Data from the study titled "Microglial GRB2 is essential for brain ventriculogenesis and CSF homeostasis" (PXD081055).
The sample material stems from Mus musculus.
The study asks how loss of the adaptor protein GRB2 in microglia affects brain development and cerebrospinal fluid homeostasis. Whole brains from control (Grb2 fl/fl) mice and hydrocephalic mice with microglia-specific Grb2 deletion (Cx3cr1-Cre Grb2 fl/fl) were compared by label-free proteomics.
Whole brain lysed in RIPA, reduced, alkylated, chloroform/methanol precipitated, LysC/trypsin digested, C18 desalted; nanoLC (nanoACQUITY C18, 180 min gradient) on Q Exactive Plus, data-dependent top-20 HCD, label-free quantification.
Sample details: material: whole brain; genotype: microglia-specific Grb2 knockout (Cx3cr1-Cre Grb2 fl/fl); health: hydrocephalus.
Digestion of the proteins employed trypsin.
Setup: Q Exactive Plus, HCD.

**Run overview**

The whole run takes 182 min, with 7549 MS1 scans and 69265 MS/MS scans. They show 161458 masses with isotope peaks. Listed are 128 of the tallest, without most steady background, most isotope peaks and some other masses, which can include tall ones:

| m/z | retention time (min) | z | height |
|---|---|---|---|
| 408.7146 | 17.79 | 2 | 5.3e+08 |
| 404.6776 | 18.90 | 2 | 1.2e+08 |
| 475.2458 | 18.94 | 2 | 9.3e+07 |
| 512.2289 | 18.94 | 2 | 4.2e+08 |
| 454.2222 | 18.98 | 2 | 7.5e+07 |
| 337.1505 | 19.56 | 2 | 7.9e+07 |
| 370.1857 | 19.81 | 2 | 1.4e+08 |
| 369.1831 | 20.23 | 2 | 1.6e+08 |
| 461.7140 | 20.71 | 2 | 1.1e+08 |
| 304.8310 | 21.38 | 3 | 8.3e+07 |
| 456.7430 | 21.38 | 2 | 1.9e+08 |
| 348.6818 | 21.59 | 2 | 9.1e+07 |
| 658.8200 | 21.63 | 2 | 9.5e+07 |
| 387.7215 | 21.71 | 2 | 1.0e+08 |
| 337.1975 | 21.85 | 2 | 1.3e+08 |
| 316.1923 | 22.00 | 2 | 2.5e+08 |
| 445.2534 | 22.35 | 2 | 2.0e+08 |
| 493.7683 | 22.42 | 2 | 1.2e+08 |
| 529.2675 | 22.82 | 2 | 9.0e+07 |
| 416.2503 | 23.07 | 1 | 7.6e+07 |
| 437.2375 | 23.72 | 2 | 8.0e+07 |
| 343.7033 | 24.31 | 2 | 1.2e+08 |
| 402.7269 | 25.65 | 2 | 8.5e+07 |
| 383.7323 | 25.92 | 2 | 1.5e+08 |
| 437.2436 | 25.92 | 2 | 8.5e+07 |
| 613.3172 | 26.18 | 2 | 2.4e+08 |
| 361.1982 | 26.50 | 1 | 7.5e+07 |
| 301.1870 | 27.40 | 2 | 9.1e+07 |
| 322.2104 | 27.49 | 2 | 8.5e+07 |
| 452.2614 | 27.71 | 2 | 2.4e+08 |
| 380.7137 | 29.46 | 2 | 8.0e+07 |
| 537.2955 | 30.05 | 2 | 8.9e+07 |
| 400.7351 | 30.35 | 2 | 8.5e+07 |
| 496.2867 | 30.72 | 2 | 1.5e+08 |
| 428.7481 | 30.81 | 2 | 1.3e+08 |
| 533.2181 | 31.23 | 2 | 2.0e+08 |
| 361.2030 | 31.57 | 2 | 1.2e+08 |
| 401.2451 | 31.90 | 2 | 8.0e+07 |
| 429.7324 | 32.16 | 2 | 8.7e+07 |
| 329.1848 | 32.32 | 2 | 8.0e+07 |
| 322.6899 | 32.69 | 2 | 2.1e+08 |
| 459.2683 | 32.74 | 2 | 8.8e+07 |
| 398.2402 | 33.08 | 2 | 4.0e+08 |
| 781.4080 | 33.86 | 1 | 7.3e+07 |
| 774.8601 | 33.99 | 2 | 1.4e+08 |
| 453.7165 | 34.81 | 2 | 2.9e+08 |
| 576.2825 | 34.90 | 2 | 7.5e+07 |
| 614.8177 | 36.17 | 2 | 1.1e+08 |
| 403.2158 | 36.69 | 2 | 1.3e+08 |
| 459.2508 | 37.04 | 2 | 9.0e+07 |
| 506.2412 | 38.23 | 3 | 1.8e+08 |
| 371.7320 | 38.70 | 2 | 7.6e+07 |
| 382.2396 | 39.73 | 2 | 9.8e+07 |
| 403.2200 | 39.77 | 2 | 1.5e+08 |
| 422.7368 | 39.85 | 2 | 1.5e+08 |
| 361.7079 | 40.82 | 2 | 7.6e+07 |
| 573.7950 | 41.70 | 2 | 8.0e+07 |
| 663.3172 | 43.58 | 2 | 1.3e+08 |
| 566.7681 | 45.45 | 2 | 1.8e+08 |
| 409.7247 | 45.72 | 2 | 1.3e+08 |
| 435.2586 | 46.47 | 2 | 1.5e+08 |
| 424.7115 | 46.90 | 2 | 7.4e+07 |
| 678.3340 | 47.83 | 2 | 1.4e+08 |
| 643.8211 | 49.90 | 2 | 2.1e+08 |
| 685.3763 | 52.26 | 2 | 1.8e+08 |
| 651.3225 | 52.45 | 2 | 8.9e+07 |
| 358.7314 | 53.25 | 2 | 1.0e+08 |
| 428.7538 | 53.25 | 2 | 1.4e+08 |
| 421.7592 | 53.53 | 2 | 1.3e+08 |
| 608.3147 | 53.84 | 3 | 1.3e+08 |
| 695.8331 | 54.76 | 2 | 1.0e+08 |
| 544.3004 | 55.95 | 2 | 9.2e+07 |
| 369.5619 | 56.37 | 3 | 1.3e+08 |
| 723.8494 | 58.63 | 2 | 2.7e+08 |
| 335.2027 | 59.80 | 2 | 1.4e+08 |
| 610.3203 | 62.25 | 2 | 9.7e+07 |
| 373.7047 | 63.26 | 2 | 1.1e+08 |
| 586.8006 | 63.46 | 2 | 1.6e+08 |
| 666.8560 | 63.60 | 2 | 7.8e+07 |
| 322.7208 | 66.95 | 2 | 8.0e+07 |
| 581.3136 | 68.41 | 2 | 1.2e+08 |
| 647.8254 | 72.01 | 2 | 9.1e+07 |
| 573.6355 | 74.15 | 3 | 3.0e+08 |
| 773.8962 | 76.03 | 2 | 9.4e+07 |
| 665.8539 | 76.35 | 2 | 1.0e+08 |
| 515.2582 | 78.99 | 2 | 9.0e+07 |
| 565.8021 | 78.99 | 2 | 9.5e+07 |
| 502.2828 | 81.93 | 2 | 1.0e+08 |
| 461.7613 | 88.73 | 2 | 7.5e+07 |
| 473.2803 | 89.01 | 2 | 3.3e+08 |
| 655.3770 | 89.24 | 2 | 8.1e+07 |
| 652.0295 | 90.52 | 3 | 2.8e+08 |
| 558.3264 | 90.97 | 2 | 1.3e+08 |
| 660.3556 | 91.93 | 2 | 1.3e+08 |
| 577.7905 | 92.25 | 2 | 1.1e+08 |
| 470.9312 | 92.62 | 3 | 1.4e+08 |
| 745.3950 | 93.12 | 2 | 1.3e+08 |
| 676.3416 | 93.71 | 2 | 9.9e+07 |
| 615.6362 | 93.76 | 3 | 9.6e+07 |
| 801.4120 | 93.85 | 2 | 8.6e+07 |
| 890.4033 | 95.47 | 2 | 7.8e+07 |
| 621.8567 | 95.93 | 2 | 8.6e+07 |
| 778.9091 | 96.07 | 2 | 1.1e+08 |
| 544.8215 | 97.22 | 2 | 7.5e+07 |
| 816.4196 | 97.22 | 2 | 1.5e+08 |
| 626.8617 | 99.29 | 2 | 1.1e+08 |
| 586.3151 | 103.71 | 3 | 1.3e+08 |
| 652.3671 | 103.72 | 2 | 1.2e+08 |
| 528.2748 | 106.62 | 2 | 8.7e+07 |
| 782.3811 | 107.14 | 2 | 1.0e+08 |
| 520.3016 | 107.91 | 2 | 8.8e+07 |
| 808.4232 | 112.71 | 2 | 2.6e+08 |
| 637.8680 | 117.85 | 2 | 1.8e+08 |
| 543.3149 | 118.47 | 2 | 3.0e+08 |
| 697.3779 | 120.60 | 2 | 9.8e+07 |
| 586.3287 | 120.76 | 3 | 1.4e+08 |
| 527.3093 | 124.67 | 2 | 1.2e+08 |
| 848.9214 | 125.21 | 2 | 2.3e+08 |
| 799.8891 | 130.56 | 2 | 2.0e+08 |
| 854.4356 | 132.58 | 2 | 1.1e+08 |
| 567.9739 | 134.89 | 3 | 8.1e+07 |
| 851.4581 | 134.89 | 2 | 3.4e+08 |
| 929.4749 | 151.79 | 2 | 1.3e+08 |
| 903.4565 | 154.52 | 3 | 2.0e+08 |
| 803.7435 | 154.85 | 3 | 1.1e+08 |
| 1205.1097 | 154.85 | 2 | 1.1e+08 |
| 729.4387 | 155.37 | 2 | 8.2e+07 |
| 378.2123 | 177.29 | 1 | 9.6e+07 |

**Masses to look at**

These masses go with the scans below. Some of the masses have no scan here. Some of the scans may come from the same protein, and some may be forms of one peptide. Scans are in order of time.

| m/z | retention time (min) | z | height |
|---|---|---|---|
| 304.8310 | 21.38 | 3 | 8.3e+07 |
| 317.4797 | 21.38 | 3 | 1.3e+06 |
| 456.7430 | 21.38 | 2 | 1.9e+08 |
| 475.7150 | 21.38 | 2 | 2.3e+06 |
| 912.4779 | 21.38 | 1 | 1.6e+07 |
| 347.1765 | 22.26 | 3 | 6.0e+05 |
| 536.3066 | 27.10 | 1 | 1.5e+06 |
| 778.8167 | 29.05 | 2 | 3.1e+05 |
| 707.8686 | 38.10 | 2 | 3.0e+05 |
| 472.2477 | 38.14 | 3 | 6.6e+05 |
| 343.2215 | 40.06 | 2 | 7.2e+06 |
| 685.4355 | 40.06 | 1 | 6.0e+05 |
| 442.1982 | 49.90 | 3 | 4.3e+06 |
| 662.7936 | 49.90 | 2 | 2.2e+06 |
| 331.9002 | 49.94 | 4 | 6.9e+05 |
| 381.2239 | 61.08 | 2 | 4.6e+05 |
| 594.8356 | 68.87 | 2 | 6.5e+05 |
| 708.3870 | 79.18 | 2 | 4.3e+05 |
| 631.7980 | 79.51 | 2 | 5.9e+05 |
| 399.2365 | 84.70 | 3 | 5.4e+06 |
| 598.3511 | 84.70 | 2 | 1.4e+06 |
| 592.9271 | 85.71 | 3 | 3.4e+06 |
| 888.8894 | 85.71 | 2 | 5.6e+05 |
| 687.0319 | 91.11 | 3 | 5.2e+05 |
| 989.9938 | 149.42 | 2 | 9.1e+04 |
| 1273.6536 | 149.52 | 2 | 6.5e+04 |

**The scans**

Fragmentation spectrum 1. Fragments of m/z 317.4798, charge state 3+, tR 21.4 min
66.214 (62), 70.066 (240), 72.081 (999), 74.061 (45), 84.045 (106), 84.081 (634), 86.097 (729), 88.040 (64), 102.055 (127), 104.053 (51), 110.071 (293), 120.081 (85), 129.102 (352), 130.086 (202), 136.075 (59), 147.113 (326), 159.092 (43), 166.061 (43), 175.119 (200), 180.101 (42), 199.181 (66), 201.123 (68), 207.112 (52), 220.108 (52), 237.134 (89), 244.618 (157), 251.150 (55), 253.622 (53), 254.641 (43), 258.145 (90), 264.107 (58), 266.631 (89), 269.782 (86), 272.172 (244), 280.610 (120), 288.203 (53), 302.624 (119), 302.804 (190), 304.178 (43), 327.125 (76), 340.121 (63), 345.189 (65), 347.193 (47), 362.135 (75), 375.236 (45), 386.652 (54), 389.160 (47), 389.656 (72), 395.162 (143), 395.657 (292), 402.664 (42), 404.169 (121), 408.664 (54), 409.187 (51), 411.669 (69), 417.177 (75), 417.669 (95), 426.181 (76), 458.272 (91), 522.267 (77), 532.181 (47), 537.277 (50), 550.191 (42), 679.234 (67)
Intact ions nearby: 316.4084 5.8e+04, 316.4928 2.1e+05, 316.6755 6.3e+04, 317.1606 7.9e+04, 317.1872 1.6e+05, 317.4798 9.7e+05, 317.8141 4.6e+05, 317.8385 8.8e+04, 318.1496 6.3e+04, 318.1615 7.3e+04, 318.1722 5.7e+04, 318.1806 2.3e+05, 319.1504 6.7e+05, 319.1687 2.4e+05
Peak labels: 72.081 imm. V; 74.061 y1(2+); 84.045 imm. E-H2O; 84.081 imm. K-NH3; 86.097 imm. L/I; 102.055 imm. E; 110.071 imm. H; 129.102 y1-H2O; 130.086 y1-NH3; 147.113 y1; 237.134 b2; 258.145 y2-H2O; 302.624 b5(2+); 347.193 y3; 402.664 b7(2+); 417.177 y7-H2O(2+); 417.669 y7-NH3(2+); 426.181 y7(2+)
Top candidate: VHLTDAEK with a calcium ion in place of two protons (+37.947 Da) (unlocalised)
Est. probability: 90%

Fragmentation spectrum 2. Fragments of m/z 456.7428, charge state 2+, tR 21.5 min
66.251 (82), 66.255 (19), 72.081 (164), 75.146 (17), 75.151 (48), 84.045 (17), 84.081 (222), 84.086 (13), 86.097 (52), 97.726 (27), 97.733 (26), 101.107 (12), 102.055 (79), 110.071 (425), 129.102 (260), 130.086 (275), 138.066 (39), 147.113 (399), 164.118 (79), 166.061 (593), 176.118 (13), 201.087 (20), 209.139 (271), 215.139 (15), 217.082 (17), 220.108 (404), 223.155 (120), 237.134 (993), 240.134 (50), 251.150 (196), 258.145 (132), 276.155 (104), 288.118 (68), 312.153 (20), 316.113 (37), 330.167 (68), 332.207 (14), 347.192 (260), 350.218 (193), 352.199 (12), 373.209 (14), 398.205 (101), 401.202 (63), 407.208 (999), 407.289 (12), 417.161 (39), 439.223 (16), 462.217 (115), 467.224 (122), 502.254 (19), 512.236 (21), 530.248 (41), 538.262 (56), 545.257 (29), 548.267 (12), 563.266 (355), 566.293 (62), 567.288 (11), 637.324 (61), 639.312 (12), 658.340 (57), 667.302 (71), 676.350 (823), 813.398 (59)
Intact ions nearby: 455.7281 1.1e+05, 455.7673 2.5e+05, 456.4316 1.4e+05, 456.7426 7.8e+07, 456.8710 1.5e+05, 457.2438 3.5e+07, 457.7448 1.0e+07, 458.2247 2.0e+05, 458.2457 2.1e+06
Compared with scan 1, this peptide measures about 37.95 Da lighter. Shared peaks include that scan's b2, y1 and y3. Moved by the same mass, divided by the ion's charge: that scan's y7(2+) to 407.208.
Peak labels: 72.081 imm. V; 84.045 imm. E-H2O; 84.081 imm. K-NH3; 86.097 imm. L/I; 101.107 imm. K; 102.055 imm. E; 110.071 imm. H; 129.102 y1-H2O; 130.086 y1-NH3; 147.113 y1; 201.087 internal-AE; 209.139 a2; 215.139 internal-LT; 217.082 internal-TD; 223.155 internal-HL-CO; 237.134 b2; 251.150 internal-HL; 258.145 y2-H2O; 276.155 y2; 288.118 internal-TDA; 316.113 internal-DAE; 330.167 y3-NH3; 332.207 b3-H2O; 347.192 y3; 350.218 b3; 352.199 internal-HLT; 398.205 y7-H2O(2+); 401.202 internal-LTDA; 407.208 y7(2+); 417.161 internal-TDAE; 462.217 y4; 467.224 internal-HLTD; 545.257 y5-H2O; 563.266 y5; 566.293 b5; 637.324 b6; 658.340 y6-H2O; 676.350 y6
Top candidate: VHLTDAEK
Est. probability: 99%

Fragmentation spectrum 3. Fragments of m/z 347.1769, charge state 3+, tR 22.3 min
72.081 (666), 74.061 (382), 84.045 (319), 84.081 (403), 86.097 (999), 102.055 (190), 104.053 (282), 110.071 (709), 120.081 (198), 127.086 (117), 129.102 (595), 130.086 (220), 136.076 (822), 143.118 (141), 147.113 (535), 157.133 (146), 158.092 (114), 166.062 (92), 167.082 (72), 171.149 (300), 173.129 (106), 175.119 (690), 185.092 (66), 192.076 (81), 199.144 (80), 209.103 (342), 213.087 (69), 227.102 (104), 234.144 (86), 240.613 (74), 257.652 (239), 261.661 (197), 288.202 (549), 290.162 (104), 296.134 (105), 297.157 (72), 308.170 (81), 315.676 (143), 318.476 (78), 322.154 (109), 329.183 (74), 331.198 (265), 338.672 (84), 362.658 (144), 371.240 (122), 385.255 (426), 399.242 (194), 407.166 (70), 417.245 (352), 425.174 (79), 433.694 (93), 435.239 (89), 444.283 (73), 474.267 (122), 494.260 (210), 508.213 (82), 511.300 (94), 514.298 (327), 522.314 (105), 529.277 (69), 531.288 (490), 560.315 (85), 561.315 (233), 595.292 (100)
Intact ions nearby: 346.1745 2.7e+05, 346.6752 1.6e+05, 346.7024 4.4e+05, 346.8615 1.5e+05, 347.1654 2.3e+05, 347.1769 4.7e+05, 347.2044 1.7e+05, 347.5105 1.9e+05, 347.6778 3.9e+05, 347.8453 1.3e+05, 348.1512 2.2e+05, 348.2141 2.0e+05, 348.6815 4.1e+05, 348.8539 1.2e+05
Peak labels: 74.061 imm. T; 84.045 imm. E-H2O; 86.097 imm. L/I; 102.055 imm. E; 110.071 imm. H; 158.092 y1-NH3; 175.119 y1; 209.103 b2; 257.652 y4(2+); 288.202 y2; 296.134 b3; 407.166 b4-H2O; 417.245 y3; 425.174 b4; 508.213 b5-H2O; 514.298 y4
Top candidate: AHSETPEIR
Est. probability: 99%

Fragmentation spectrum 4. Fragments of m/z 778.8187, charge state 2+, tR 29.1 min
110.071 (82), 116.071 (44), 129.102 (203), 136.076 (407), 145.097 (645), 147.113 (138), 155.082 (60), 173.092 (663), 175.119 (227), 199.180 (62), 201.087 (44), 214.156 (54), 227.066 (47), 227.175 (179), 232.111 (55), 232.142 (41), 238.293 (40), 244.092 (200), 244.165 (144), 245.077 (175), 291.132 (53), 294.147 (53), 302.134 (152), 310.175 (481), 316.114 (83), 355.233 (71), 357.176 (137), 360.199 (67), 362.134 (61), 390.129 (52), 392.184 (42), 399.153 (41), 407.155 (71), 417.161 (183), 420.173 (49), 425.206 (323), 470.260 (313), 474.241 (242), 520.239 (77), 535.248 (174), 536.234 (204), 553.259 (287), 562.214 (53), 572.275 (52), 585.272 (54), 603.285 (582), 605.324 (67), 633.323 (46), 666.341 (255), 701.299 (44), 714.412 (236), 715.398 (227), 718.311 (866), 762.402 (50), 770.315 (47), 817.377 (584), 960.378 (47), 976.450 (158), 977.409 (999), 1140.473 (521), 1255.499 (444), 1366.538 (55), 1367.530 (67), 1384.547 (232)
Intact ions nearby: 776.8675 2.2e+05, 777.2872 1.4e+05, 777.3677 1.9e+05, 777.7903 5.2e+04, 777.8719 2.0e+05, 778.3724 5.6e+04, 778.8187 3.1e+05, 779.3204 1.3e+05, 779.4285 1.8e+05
Peak labels: 136.076 imm. Y; 145.097 a2; 155.082 b2-H2O; 173.092 b2; 175.119 y1; 201.087 internal-AE; 227.066 internal-ED-H2O; 244.092 internal-EN; 245.077 internal-ED; 302.134 b3; 316.114 internal-AED; 360.199 y3; 399.153 b4-H2O; 417.161 b4; 474.241 y4; 562.214 b5-H2O; 585.272 y5-H2O; 603.285 y5; 718.311 y6; 817.377 y7; 960.378 y8-NH3; 977.409 y8; 1140.473 y9; 1255.499 y10; 1366.538 y11-H2O; 1367.530 y11-H2O M+1; 1384.547 y11
Top candidate: TAEDYC(cam)VDENGQR
Est. probability: 99%

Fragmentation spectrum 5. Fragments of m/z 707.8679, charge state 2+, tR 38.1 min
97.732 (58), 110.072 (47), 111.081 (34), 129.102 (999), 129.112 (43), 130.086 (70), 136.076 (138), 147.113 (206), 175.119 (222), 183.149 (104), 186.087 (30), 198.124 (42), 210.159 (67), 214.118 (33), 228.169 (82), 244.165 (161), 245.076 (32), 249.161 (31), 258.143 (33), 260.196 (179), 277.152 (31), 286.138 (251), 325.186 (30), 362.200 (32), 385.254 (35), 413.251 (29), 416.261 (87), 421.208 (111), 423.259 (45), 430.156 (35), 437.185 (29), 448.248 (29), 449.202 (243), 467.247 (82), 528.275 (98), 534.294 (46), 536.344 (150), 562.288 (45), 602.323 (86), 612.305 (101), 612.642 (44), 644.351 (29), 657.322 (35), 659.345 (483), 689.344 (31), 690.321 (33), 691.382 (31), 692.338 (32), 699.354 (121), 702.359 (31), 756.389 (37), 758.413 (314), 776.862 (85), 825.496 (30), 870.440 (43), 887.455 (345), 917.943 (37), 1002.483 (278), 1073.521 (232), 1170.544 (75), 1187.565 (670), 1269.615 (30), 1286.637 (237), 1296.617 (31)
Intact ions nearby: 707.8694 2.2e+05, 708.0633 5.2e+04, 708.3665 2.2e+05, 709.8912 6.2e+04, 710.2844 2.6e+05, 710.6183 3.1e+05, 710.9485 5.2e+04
Peak labels: 129.112 imm. R; 175.119 y1; 186.087 internal-NA; 210.159 b2-H2O; 214.118 internal-VN; 228.169 b2; 245.076 internal-DE; 286.138 internal-EVG; 325.186 b3-NH3; 385.254 a4; 413.251 b4; 416.261 y4; 430.156 internal-NADE; 528.275 b5; 602.323 y6; 612.305 b13-NH3(2+); 657.322 b6; 659.345 y7; 699.354 p-NH3(2+); 756.389 b7; 758.413 y8; 870.440 b9; 887.455 y9; 1002.483 y10; 1073.521 y11; 1170.544 y12-NH3; 1187.565 y12; 1269.615 y13-NH3; 1286.637 y13
Top candidate: KVNADEVGGEALGR
Est. probability: 99%

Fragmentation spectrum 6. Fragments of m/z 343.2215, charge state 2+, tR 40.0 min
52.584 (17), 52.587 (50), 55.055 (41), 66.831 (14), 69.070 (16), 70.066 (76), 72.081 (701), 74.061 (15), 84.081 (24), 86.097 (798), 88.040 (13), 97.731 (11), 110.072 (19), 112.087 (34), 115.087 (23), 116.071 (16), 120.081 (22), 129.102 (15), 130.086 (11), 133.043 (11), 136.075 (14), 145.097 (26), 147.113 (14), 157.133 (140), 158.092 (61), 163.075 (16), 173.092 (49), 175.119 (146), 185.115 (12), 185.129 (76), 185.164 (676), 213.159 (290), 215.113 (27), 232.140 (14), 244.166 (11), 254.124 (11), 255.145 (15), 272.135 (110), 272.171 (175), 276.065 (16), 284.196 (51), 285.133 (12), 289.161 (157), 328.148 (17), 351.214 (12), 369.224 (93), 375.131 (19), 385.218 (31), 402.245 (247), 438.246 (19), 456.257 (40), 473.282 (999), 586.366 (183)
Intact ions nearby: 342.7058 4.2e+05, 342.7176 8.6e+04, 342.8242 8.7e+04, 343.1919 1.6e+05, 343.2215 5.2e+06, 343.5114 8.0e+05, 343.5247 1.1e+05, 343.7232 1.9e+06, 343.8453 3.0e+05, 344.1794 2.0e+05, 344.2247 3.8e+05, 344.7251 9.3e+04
Peak labels: 72.081 imm. V; 86.097 imm. L/I; 112.087 imm. R-NH3; 157.133 internal-LA-CO; 158.092 y1-NH3; 175.119 y1; 185.129 internal-LA; 185.164 a2; 213.159 b2; 215.113 y2-NH3; 232.140 y2; 272.135 y3-NH3; 284.196 b3; 289.161 y3; 385.218 y4-NH3; 402.245 y4; 456.257 y5-NH3; 473.282 y5; 586.366 y6
Top candidate: VLALGGR
Est. probability: 99%

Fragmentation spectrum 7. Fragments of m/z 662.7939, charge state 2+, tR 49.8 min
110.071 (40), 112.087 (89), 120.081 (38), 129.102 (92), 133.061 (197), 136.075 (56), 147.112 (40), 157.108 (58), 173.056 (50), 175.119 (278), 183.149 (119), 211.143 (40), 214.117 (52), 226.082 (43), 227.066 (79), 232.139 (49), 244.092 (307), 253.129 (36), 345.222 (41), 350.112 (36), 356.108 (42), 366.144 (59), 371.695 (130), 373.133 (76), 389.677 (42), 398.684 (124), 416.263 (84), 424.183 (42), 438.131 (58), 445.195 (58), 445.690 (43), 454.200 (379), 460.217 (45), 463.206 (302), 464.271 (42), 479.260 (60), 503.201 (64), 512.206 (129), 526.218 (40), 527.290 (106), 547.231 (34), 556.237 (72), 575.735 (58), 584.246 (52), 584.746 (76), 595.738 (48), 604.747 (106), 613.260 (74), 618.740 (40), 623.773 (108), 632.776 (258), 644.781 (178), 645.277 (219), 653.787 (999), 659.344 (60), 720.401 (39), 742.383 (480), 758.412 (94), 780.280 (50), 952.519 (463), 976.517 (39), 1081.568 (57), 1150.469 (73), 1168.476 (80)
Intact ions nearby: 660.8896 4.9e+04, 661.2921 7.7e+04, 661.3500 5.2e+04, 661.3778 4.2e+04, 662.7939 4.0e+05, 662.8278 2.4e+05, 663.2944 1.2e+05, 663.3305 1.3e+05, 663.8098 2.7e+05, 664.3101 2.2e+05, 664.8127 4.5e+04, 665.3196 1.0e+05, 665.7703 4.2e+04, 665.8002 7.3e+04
Compared with scan 5, the neutral mass is about 90.15 Da lighter. The peaks in common include scan 5's y1, y4, y7 and y8. Shifted by that mass: that scan's b5 to 438.131 (b4 here), b9 to 780.280 (b8 here).
Peak labels: 112.087 imm. R-NH3; 157.108 y1-H2O; 175.119 y1; 214.117 b2; 226.082 internal-GGE-H2O; 232.139 y2; 244.092 internal-GGE; 345.222 y3; 416.263 y4; 438.131 b4; 512.206 y10-NH3(2+); 527.290 y5-H2O; 547.231 y11-H2O(2+); 556.237 y11(2+); 604.747 y12-NH3(2+); 613.260 y12(2+); 653.787 p-H2O(2+); 659.344 y7; 758.412 y8; 780.280 b8; 1150.469 b12
Top candidate: VNADEVGGEALGR + a calcium ion in place of two protons (+37.947 Da) (site open)
Est. probability: 90%

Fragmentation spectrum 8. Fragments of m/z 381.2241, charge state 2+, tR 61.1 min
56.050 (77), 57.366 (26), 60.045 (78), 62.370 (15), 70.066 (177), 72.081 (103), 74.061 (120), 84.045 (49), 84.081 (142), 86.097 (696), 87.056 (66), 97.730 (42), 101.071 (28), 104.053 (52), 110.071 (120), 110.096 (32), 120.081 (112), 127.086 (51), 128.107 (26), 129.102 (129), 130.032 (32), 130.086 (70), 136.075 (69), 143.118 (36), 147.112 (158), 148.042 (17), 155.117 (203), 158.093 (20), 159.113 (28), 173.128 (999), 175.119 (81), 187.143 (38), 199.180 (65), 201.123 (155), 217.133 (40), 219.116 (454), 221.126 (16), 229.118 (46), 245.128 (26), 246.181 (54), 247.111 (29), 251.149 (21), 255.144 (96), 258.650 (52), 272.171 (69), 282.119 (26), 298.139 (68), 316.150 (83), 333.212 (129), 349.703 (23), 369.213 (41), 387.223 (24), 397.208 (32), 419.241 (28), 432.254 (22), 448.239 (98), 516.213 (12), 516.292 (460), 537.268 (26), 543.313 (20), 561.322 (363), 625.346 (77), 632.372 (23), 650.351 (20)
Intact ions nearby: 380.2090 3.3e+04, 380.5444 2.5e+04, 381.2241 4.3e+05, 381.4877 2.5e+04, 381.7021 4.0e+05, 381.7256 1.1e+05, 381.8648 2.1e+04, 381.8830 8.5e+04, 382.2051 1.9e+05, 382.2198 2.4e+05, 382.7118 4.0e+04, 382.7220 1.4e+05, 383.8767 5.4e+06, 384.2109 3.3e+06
Peak labels: 60.045 a1; 72.081 imm. V; 84.081 imm. K-NH3; 86.097 imm. L/I; 129.102 y1-H2O; 130.086 y1-NH3; 147.112 y1; 173.128 a2; 201.123 b2; 229.118 internal-LD; 246.181 y2; 298.139 internal-LDS-H2O; 316.150 internal-LDS; 333.212 y3; 448.239 y4; 543.313 y5-H2O; 561.322 y5
Top candidate: SLLDSVK
Est. probability: 99%

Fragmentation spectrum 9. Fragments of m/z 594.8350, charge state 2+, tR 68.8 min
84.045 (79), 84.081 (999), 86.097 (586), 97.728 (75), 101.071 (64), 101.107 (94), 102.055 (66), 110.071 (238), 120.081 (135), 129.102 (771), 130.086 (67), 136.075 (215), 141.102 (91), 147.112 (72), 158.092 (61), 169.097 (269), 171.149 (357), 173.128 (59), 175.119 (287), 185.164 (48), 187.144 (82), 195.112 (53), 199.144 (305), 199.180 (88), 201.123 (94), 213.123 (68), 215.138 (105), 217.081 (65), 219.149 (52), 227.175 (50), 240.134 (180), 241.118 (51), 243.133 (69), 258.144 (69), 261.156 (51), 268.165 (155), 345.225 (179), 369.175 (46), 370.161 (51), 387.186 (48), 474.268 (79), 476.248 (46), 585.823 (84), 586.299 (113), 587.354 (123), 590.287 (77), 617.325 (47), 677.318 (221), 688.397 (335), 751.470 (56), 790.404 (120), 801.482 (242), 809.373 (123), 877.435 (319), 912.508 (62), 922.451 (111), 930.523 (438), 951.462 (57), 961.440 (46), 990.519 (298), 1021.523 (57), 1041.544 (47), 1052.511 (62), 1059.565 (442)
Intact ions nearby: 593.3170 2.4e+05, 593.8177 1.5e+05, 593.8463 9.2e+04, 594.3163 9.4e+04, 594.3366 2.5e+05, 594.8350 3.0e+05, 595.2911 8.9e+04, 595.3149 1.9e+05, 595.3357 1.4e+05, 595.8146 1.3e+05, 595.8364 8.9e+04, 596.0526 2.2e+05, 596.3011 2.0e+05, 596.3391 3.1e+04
Peak labels: 84.045 imm. Q-NH3; 86.097 imm. L/I; 101.071 imm. Q; 158.092 y1-NH3; 171.149 a2; 175.119 y1; 199.144 b2; 585.823 p-H2O(2+); 590.287 y5; 677.318 y6; 790.404 y7; 877.435 y8; 990.519 y9
Top candidate: VVLSLSTQADR
Est. probability: 95%
Looks chimeric with: KEELTLEGIR, 2+, precursor 594.34. Ions: 258.144 b2; 345.225 y3; 387.186 b3; 474.268 y4; 587.354 y5; 688.397 y6; 801.482 y7; 930.523 y8; 1059.565 y9

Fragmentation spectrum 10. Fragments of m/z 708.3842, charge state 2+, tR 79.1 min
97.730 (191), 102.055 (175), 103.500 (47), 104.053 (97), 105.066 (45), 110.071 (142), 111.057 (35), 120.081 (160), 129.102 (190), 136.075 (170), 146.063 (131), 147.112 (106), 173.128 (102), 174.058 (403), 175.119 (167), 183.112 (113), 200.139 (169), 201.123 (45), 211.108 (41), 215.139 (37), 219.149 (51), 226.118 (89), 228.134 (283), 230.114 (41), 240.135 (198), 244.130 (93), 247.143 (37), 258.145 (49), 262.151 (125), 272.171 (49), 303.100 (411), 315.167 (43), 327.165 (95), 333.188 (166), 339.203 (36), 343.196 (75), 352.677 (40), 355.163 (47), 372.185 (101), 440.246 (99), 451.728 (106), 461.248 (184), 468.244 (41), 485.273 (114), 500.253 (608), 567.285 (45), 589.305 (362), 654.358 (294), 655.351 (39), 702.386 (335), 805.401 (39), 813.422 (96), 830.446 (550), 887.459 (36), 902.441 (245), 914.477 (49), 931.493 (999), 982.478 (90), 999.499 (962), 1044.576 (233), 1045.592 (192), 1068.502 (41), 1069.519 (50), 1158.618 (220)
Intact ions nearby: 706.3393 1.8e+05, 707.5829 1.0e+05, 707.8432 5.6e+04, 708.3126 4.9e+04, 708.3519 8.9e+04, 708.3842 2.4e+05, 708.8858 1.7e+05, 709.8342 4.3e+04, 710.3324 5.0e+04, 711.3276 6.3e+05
Peak labels: 175.119 y1; 240.135 b3-H2O; 258.145 b3; 262.151 y2; 315.167 internal-SLN; 333.188 y3; 343.196 internal-LTQ; 355.163 b4-NH3; 372.185 b4; 461.248 y4; 468.244 b5-NH3; 485.273 b5; 589.305 y5; 702.386 y6; 813.422 y7-NH3; 830.446 y7; 914.477 y8-NH3; 931.493 y8; 1044.576 y9; 1158.618 y10
Top candidate: GSLNLTQLQQASR
Est. probability: 99%

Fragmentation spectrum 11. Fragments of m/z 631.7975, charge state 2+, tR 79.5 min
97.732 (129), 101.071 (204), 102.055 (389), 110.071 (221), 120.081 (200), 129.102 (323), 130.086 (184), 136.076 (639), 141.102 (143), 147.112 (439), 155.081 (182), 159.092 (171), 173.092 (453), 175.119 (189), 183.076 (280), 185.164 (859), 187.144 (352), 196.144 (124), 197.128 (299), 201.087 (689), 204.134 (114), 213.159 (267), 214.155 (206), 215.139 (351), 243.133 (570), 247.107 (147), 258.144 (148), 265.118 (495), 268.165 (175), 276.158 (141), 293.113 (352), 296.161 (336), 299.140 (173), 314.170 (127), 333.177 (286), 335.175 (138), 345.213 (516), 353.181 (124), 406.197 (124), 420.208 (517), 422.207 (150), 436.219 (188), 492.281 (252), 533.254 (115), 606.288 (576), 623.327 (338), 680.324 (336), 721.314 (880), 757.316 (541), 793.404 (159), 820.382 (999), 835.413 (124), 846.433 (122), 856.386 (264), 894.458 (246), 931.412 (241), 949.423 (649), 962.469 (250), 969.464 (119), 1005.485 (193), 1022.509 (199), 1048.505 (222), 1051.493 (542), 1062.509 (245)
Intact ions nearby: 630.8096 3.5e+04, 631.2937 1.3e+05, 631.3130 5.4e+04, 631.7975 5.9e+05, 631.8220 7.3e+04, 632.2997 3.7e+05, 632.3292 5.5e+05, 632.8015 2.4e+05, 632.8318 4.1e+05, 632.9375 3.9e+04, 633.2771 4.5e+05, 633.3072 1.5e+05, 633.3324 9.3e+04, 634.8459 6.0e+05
Peak labels: 102.055 a1; 129.102 y1-H2O; 130.086 y1-NH3; 147.112 y1; 159.092 imm. W; 173.092 a2; 183.076 b2-H2O; 201.087 b2; 258.144 y2-H2O; 276.158 y2; 296.161 b3-H2O; 314.170 b3; 333.177 y3; 420.208 y4; 606.288 y5; 721.314 y6; 820.382 y7; 931.412 y8-H2O; 949.423 y8; 1062.509 y9
Top candidate: EALEVDWSGEK
Est. probability: 99%

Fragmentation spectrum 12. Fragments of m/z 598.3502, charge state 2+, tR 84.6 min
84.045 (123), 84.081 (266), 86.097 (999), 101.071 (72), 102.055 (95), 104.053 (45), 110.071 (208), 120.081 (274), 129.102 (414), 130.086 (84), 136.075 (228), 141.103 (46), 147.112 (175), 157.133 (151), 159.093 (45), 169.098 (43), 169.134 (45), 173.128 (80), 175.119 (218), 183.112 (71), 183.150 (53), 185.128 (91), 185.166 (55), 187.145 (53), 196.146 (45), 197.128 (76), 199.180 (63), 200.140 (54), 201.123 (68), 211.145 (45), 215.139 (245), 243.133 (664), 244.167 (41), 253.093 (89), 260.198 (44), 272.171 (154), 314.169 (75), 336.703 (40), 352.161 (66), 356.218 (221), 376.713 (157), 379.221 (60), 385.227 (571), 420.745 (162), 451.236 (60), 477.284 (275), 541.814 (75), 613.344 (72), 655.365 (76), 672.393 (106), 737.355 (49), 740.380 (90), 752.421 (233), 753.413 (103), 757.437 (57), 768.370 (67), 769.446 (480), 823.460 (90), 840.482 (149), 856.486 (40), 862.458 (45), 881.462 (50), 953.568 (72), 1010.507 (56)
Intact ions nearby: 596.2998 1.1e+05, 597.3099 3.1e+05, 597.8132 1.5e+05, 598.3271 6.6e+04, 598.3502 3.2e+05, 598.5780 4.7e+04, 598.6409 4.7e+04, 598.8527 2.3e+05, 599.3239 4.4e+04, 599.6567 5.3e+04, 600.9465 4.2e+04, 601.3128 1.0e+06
Peak labels: 84.045 imm. E-H2O; 86.097 imm. L/I; 102.055 imm. E; 120.081 imm. F; 141.103 internal-AP-CO; 157.133 internal-IA-CO; 169.098 internal-AP; 175.119 y1; 185.128 internal-IA; 215.139 a2; 243.133 b2; 272.171 y2; 314.169 internal-EIA; 336.703 y5(2+); 356.218 b3; 376.713 y6-NH3(2+); 385.227 y6(2+); 420.745 y7(2+); 477.284 y8(2+); 541.814 y9(2+); 655.365 y5-NH3; 672.393 y5; 752.421 y6-NH3; 769.446 y6; 823.460 y7-NH3; 840.482 y7; 953.568 y8
Top candidate: LEIAPPFRPR
Est. probability: 99%

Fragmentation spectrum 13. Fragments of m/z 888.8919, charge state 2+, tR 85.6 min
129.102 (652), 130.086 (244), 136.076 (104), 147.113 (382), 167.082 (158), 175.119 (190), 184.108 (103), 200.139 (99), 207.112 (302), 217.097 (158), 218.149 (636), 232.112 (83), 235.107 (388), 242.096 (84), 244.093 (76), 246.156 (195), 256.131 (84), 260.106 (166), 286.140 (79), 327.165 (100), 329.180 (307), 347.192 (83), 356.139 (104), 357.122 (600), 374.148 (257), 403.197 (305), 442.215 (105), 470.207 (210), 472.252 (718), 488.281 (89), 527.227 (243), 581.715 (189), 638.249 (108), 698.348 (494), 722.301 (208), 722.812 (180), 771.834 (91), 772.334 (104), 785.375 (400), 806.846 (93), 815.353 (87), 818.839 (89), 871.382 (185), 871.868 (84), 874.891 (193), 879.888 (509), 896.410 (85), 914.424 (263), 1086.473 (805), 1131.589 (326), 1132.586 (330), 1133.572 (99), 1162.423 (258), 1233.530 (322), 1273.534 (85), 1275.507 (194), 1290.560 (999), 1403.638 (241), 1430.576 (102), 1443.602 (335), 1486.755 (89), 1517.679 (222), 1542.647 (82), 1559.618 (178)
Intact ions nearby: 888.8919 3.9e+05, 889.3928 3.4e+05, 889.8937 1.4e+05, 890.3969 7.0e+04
Peak labels: 175.119 y1; 232.112 a2; 242.096 b2-H2O; 246.156 y2; 260.106 b2; 356.139 b3-H2O; 357.122 b3-NH3; 374.148 b3; 470.207 b4-NH3; 472.252 y4; 527.227 b5-NH3; 698.348 y6; 785.375 y7; 879.888 p-H2O(2+); 896.410 y8-H2O; 914.424 y8; 1086.473 y10; 1233.530 y11; 1273.534 y12-NH3; 1290.560 y12; 1403.638 y13; 1517.679 y14
Top candidate: QMNLGFGDESPEPEAR
Est. probability: 90%

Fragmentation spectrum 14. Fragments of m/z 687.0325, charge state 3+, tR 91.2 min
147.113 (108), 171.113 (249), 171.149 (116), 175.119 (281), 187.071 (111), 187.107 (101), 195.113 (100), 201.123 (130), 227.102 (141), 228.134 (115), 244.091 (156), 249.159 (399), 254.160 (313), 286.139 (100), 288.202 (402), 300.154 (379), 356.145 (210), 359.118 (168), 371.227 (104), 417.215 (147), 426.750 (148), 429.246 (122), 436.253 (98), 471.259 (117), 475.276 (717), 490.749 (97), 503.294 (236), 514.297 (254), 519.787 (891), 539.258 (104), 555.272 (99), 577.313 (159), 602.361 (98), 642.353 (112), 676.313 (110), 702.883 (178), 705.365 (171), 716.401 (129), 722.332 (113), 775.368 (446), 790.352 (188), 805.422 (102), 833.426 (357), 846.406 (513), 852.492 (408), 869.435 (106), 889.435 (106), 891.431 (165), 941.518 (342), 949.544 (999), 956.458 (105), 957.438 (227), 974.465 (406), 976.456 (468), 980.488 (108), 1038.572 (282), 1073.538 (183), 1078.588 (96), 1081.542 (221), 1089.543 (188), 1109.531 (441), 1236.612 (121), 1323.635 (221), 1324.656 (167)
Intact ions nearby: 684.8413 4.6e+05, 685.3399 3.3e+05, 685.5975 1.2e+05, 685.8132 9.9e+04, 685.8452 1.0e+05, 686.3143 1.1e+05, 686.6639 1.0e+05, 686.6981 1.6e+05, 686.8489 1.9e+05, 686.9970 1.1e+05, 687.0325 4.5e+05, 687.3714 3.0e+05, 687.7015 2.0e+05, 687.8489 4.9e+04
Peak labels: 175.119 y1; 187.107 b2; 471.259 y9(2+); 503.294 y5; 519.787 y10(2+); 602.361 y6; 702.883 y14(2+); 716.401 y7; 941.518 y9; 1038.572 y10
Top candidate: VSLPEEPPTAPPQNVIASGR
Est. probability: 90%
Looks chimeric with: RPPPEQQFEPPLQPLER, 3+, precursor 686.70. Ions: 254.160 b2; 514.297 y4; 642.353 y5; 705.365 b6; 833.426 b7; 852.492 y7; 949.544 y8; 980.488 b8; 1078.588 y9; 1109.531 b9

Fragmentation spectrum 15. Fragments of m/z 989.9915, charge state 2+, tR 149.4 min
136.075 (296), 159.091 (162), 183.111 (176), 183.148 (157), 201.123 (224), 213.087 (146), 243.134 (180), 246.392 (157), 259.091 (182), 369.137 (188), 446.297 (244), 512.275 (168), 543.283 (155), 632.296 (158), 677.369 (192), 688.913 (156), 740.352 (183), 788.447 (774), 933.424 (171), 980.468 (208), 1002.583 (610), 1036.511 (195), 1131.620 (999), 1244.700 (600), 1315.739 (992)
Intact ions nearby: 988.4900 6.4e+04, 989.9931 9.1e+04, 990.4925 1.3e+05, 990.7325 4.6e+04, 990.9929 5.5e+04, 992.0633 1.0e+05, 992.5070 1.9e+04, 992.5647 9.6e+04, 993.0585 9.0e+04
Peak labels: 159.091 imm. W; 183.111 internal-TV-H2O; 201.123 internal-TV; 243.134 internal-LE; 446.297 y4; 788.447 y8; 1002.583 y10; 1131.620 y11; 1244.700 y12; 1315.739 y13
Top candidate: ESC(cam)TWALETLGGLDTVVK
Est. probability: 90%

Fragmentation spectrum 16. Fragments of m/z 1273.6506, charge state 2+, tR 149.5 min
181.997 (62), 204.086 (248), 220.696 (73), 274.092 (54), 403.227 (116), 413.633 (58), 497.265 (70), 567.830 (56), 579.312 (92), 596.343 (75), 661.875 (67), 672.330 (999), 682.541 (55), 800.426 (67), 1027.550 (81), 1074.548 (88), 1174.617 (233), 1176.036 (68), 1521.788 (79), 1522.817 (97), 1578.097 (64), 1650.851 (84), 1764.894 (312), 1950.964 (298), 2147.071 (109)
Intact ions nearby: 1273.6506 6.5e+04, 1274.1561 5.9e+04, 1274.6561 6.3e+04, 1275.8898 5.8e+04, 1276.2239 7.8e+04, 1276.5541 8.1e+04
Peak labels: 403.227 y3; 497.265 b5; 579.312 b6-NH3; 596.343 b6; 672.330 y6; 800.426 y7; 1027.550 y9; 1174.617 y10; 1521.788 y13; 1650.851 y14; 1764.894 y15; 1950.964 y16; 2147.071 y18
Top candidate: ATLNPVWNETFVFNLKPGDVER
Est. probability: 99%

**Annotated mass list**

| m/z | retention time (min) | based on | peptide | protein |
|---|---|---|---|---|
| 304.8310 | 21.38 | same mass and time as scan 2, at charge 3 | VHLTDAEK | Hbb-bs (or a close relative) |
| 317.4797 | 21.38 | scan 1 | VHLTDAEK plus a calcium ion in place of two protons (+37.947 Da), site not determined | Hbb-bs (or a close relative) |
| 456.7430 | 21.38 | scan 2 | VHLTDAEK | Hbb-bs (or a close relative) |
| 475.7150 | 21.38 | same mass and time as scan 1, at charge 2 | VHLTDAEK + a calcium ion in place of two protons (+37.947 Da) (site open) | Hbb-bs (or a close relative) |
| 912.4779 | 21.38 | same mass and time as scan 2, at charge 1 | VHLTDAEK | Hbb-bs (or a close relative) |
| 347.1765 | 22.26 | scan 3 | AHSETPEIR | Mink1 |
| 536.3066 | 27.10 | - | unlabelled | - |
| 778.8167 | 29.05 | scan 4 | TAEDYC(cam)VDENGQR | Acsl4 |
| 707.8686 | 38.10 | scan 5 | KVNADEVGGEALGR | Hbb-bs |
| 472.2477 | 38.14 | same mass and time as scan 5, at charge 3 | KVNADEVGGEALGR | Hbb-bs |
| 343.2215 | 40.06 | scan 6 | VLALGGR | Prkcg |
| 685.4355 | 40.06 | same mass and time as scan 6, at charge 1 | VLALGGR | Prkcg |
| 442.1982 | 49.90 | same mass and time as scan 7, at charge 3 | VNADEVGGEALGR + a calcium ion in place of two protons (+37.947 Da) (site open) | Hbb-bs |
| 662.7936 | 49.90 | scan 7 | VNADEVGGEALGR with a calcium ion in place of two protons (+37.947 Da); the site is not settled | Hbb-bs |
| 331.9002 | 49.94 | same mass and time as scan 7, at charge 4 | VNADEVGGEALGR plus a calcium ion in place of two protons (+37.947 Da), site not determined | Hbb-bs |
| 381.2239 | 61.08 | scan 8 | SLLDSVK | Ptk2 |
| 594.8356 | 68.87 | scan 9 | VVLSLSTQADR | Arfgef3 |
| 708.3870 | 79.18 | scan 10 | GSLNLTQLQQASR | Hip1 |
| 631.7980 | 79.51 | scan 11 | EALEVDWSGEK | Sae1 |
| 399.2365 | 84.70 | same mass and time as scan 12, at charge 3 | LEIAPPFRPR | Prkcg |
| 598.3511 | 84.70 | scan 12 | LEIAPPFRPR | Prkcg |
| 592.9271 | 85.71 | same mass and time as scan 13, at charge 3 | QMNLGFGDESPEPEAR | Arhgap23 |
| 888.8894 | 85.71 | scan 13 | QMNLGFGDESPEPEAR | Arhgap23 |
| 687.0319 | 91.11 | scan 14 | VSLPEEPPTAPPQNVIASGR | Sdk2 |
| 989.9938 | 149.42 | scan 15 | ESC(cam)TWALETLGGLDTVVK | Arfgef3 |
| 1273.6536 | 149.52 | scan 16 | ATLNPVWNETFVFNLKPGDVER | Prkcg |

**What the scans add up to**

- Scans 1, 2, 5 and 7: 3 peptides of Beta-globin (Hbb-bs, A8DUK4). These scans cover residues 2-9 and 18-31 of its 147 residues. 1 of the peptides could also come from a close relative.
- Scans 6, 12 and 16: 3 peptides of Protein kinase C gamma type (Prkcg, P63318). These scans cover residues 217-238, 402-408 and 625-634 of its 697 residues.
- Scans 9 and 15: 2 peptides of Brefeldin A-inhibited guanine nucleotide-exchange protein 3 (Arfgef3, Q3UGY8). These scans cover residues 22-39 and 1108-1118 of its 2170 residues.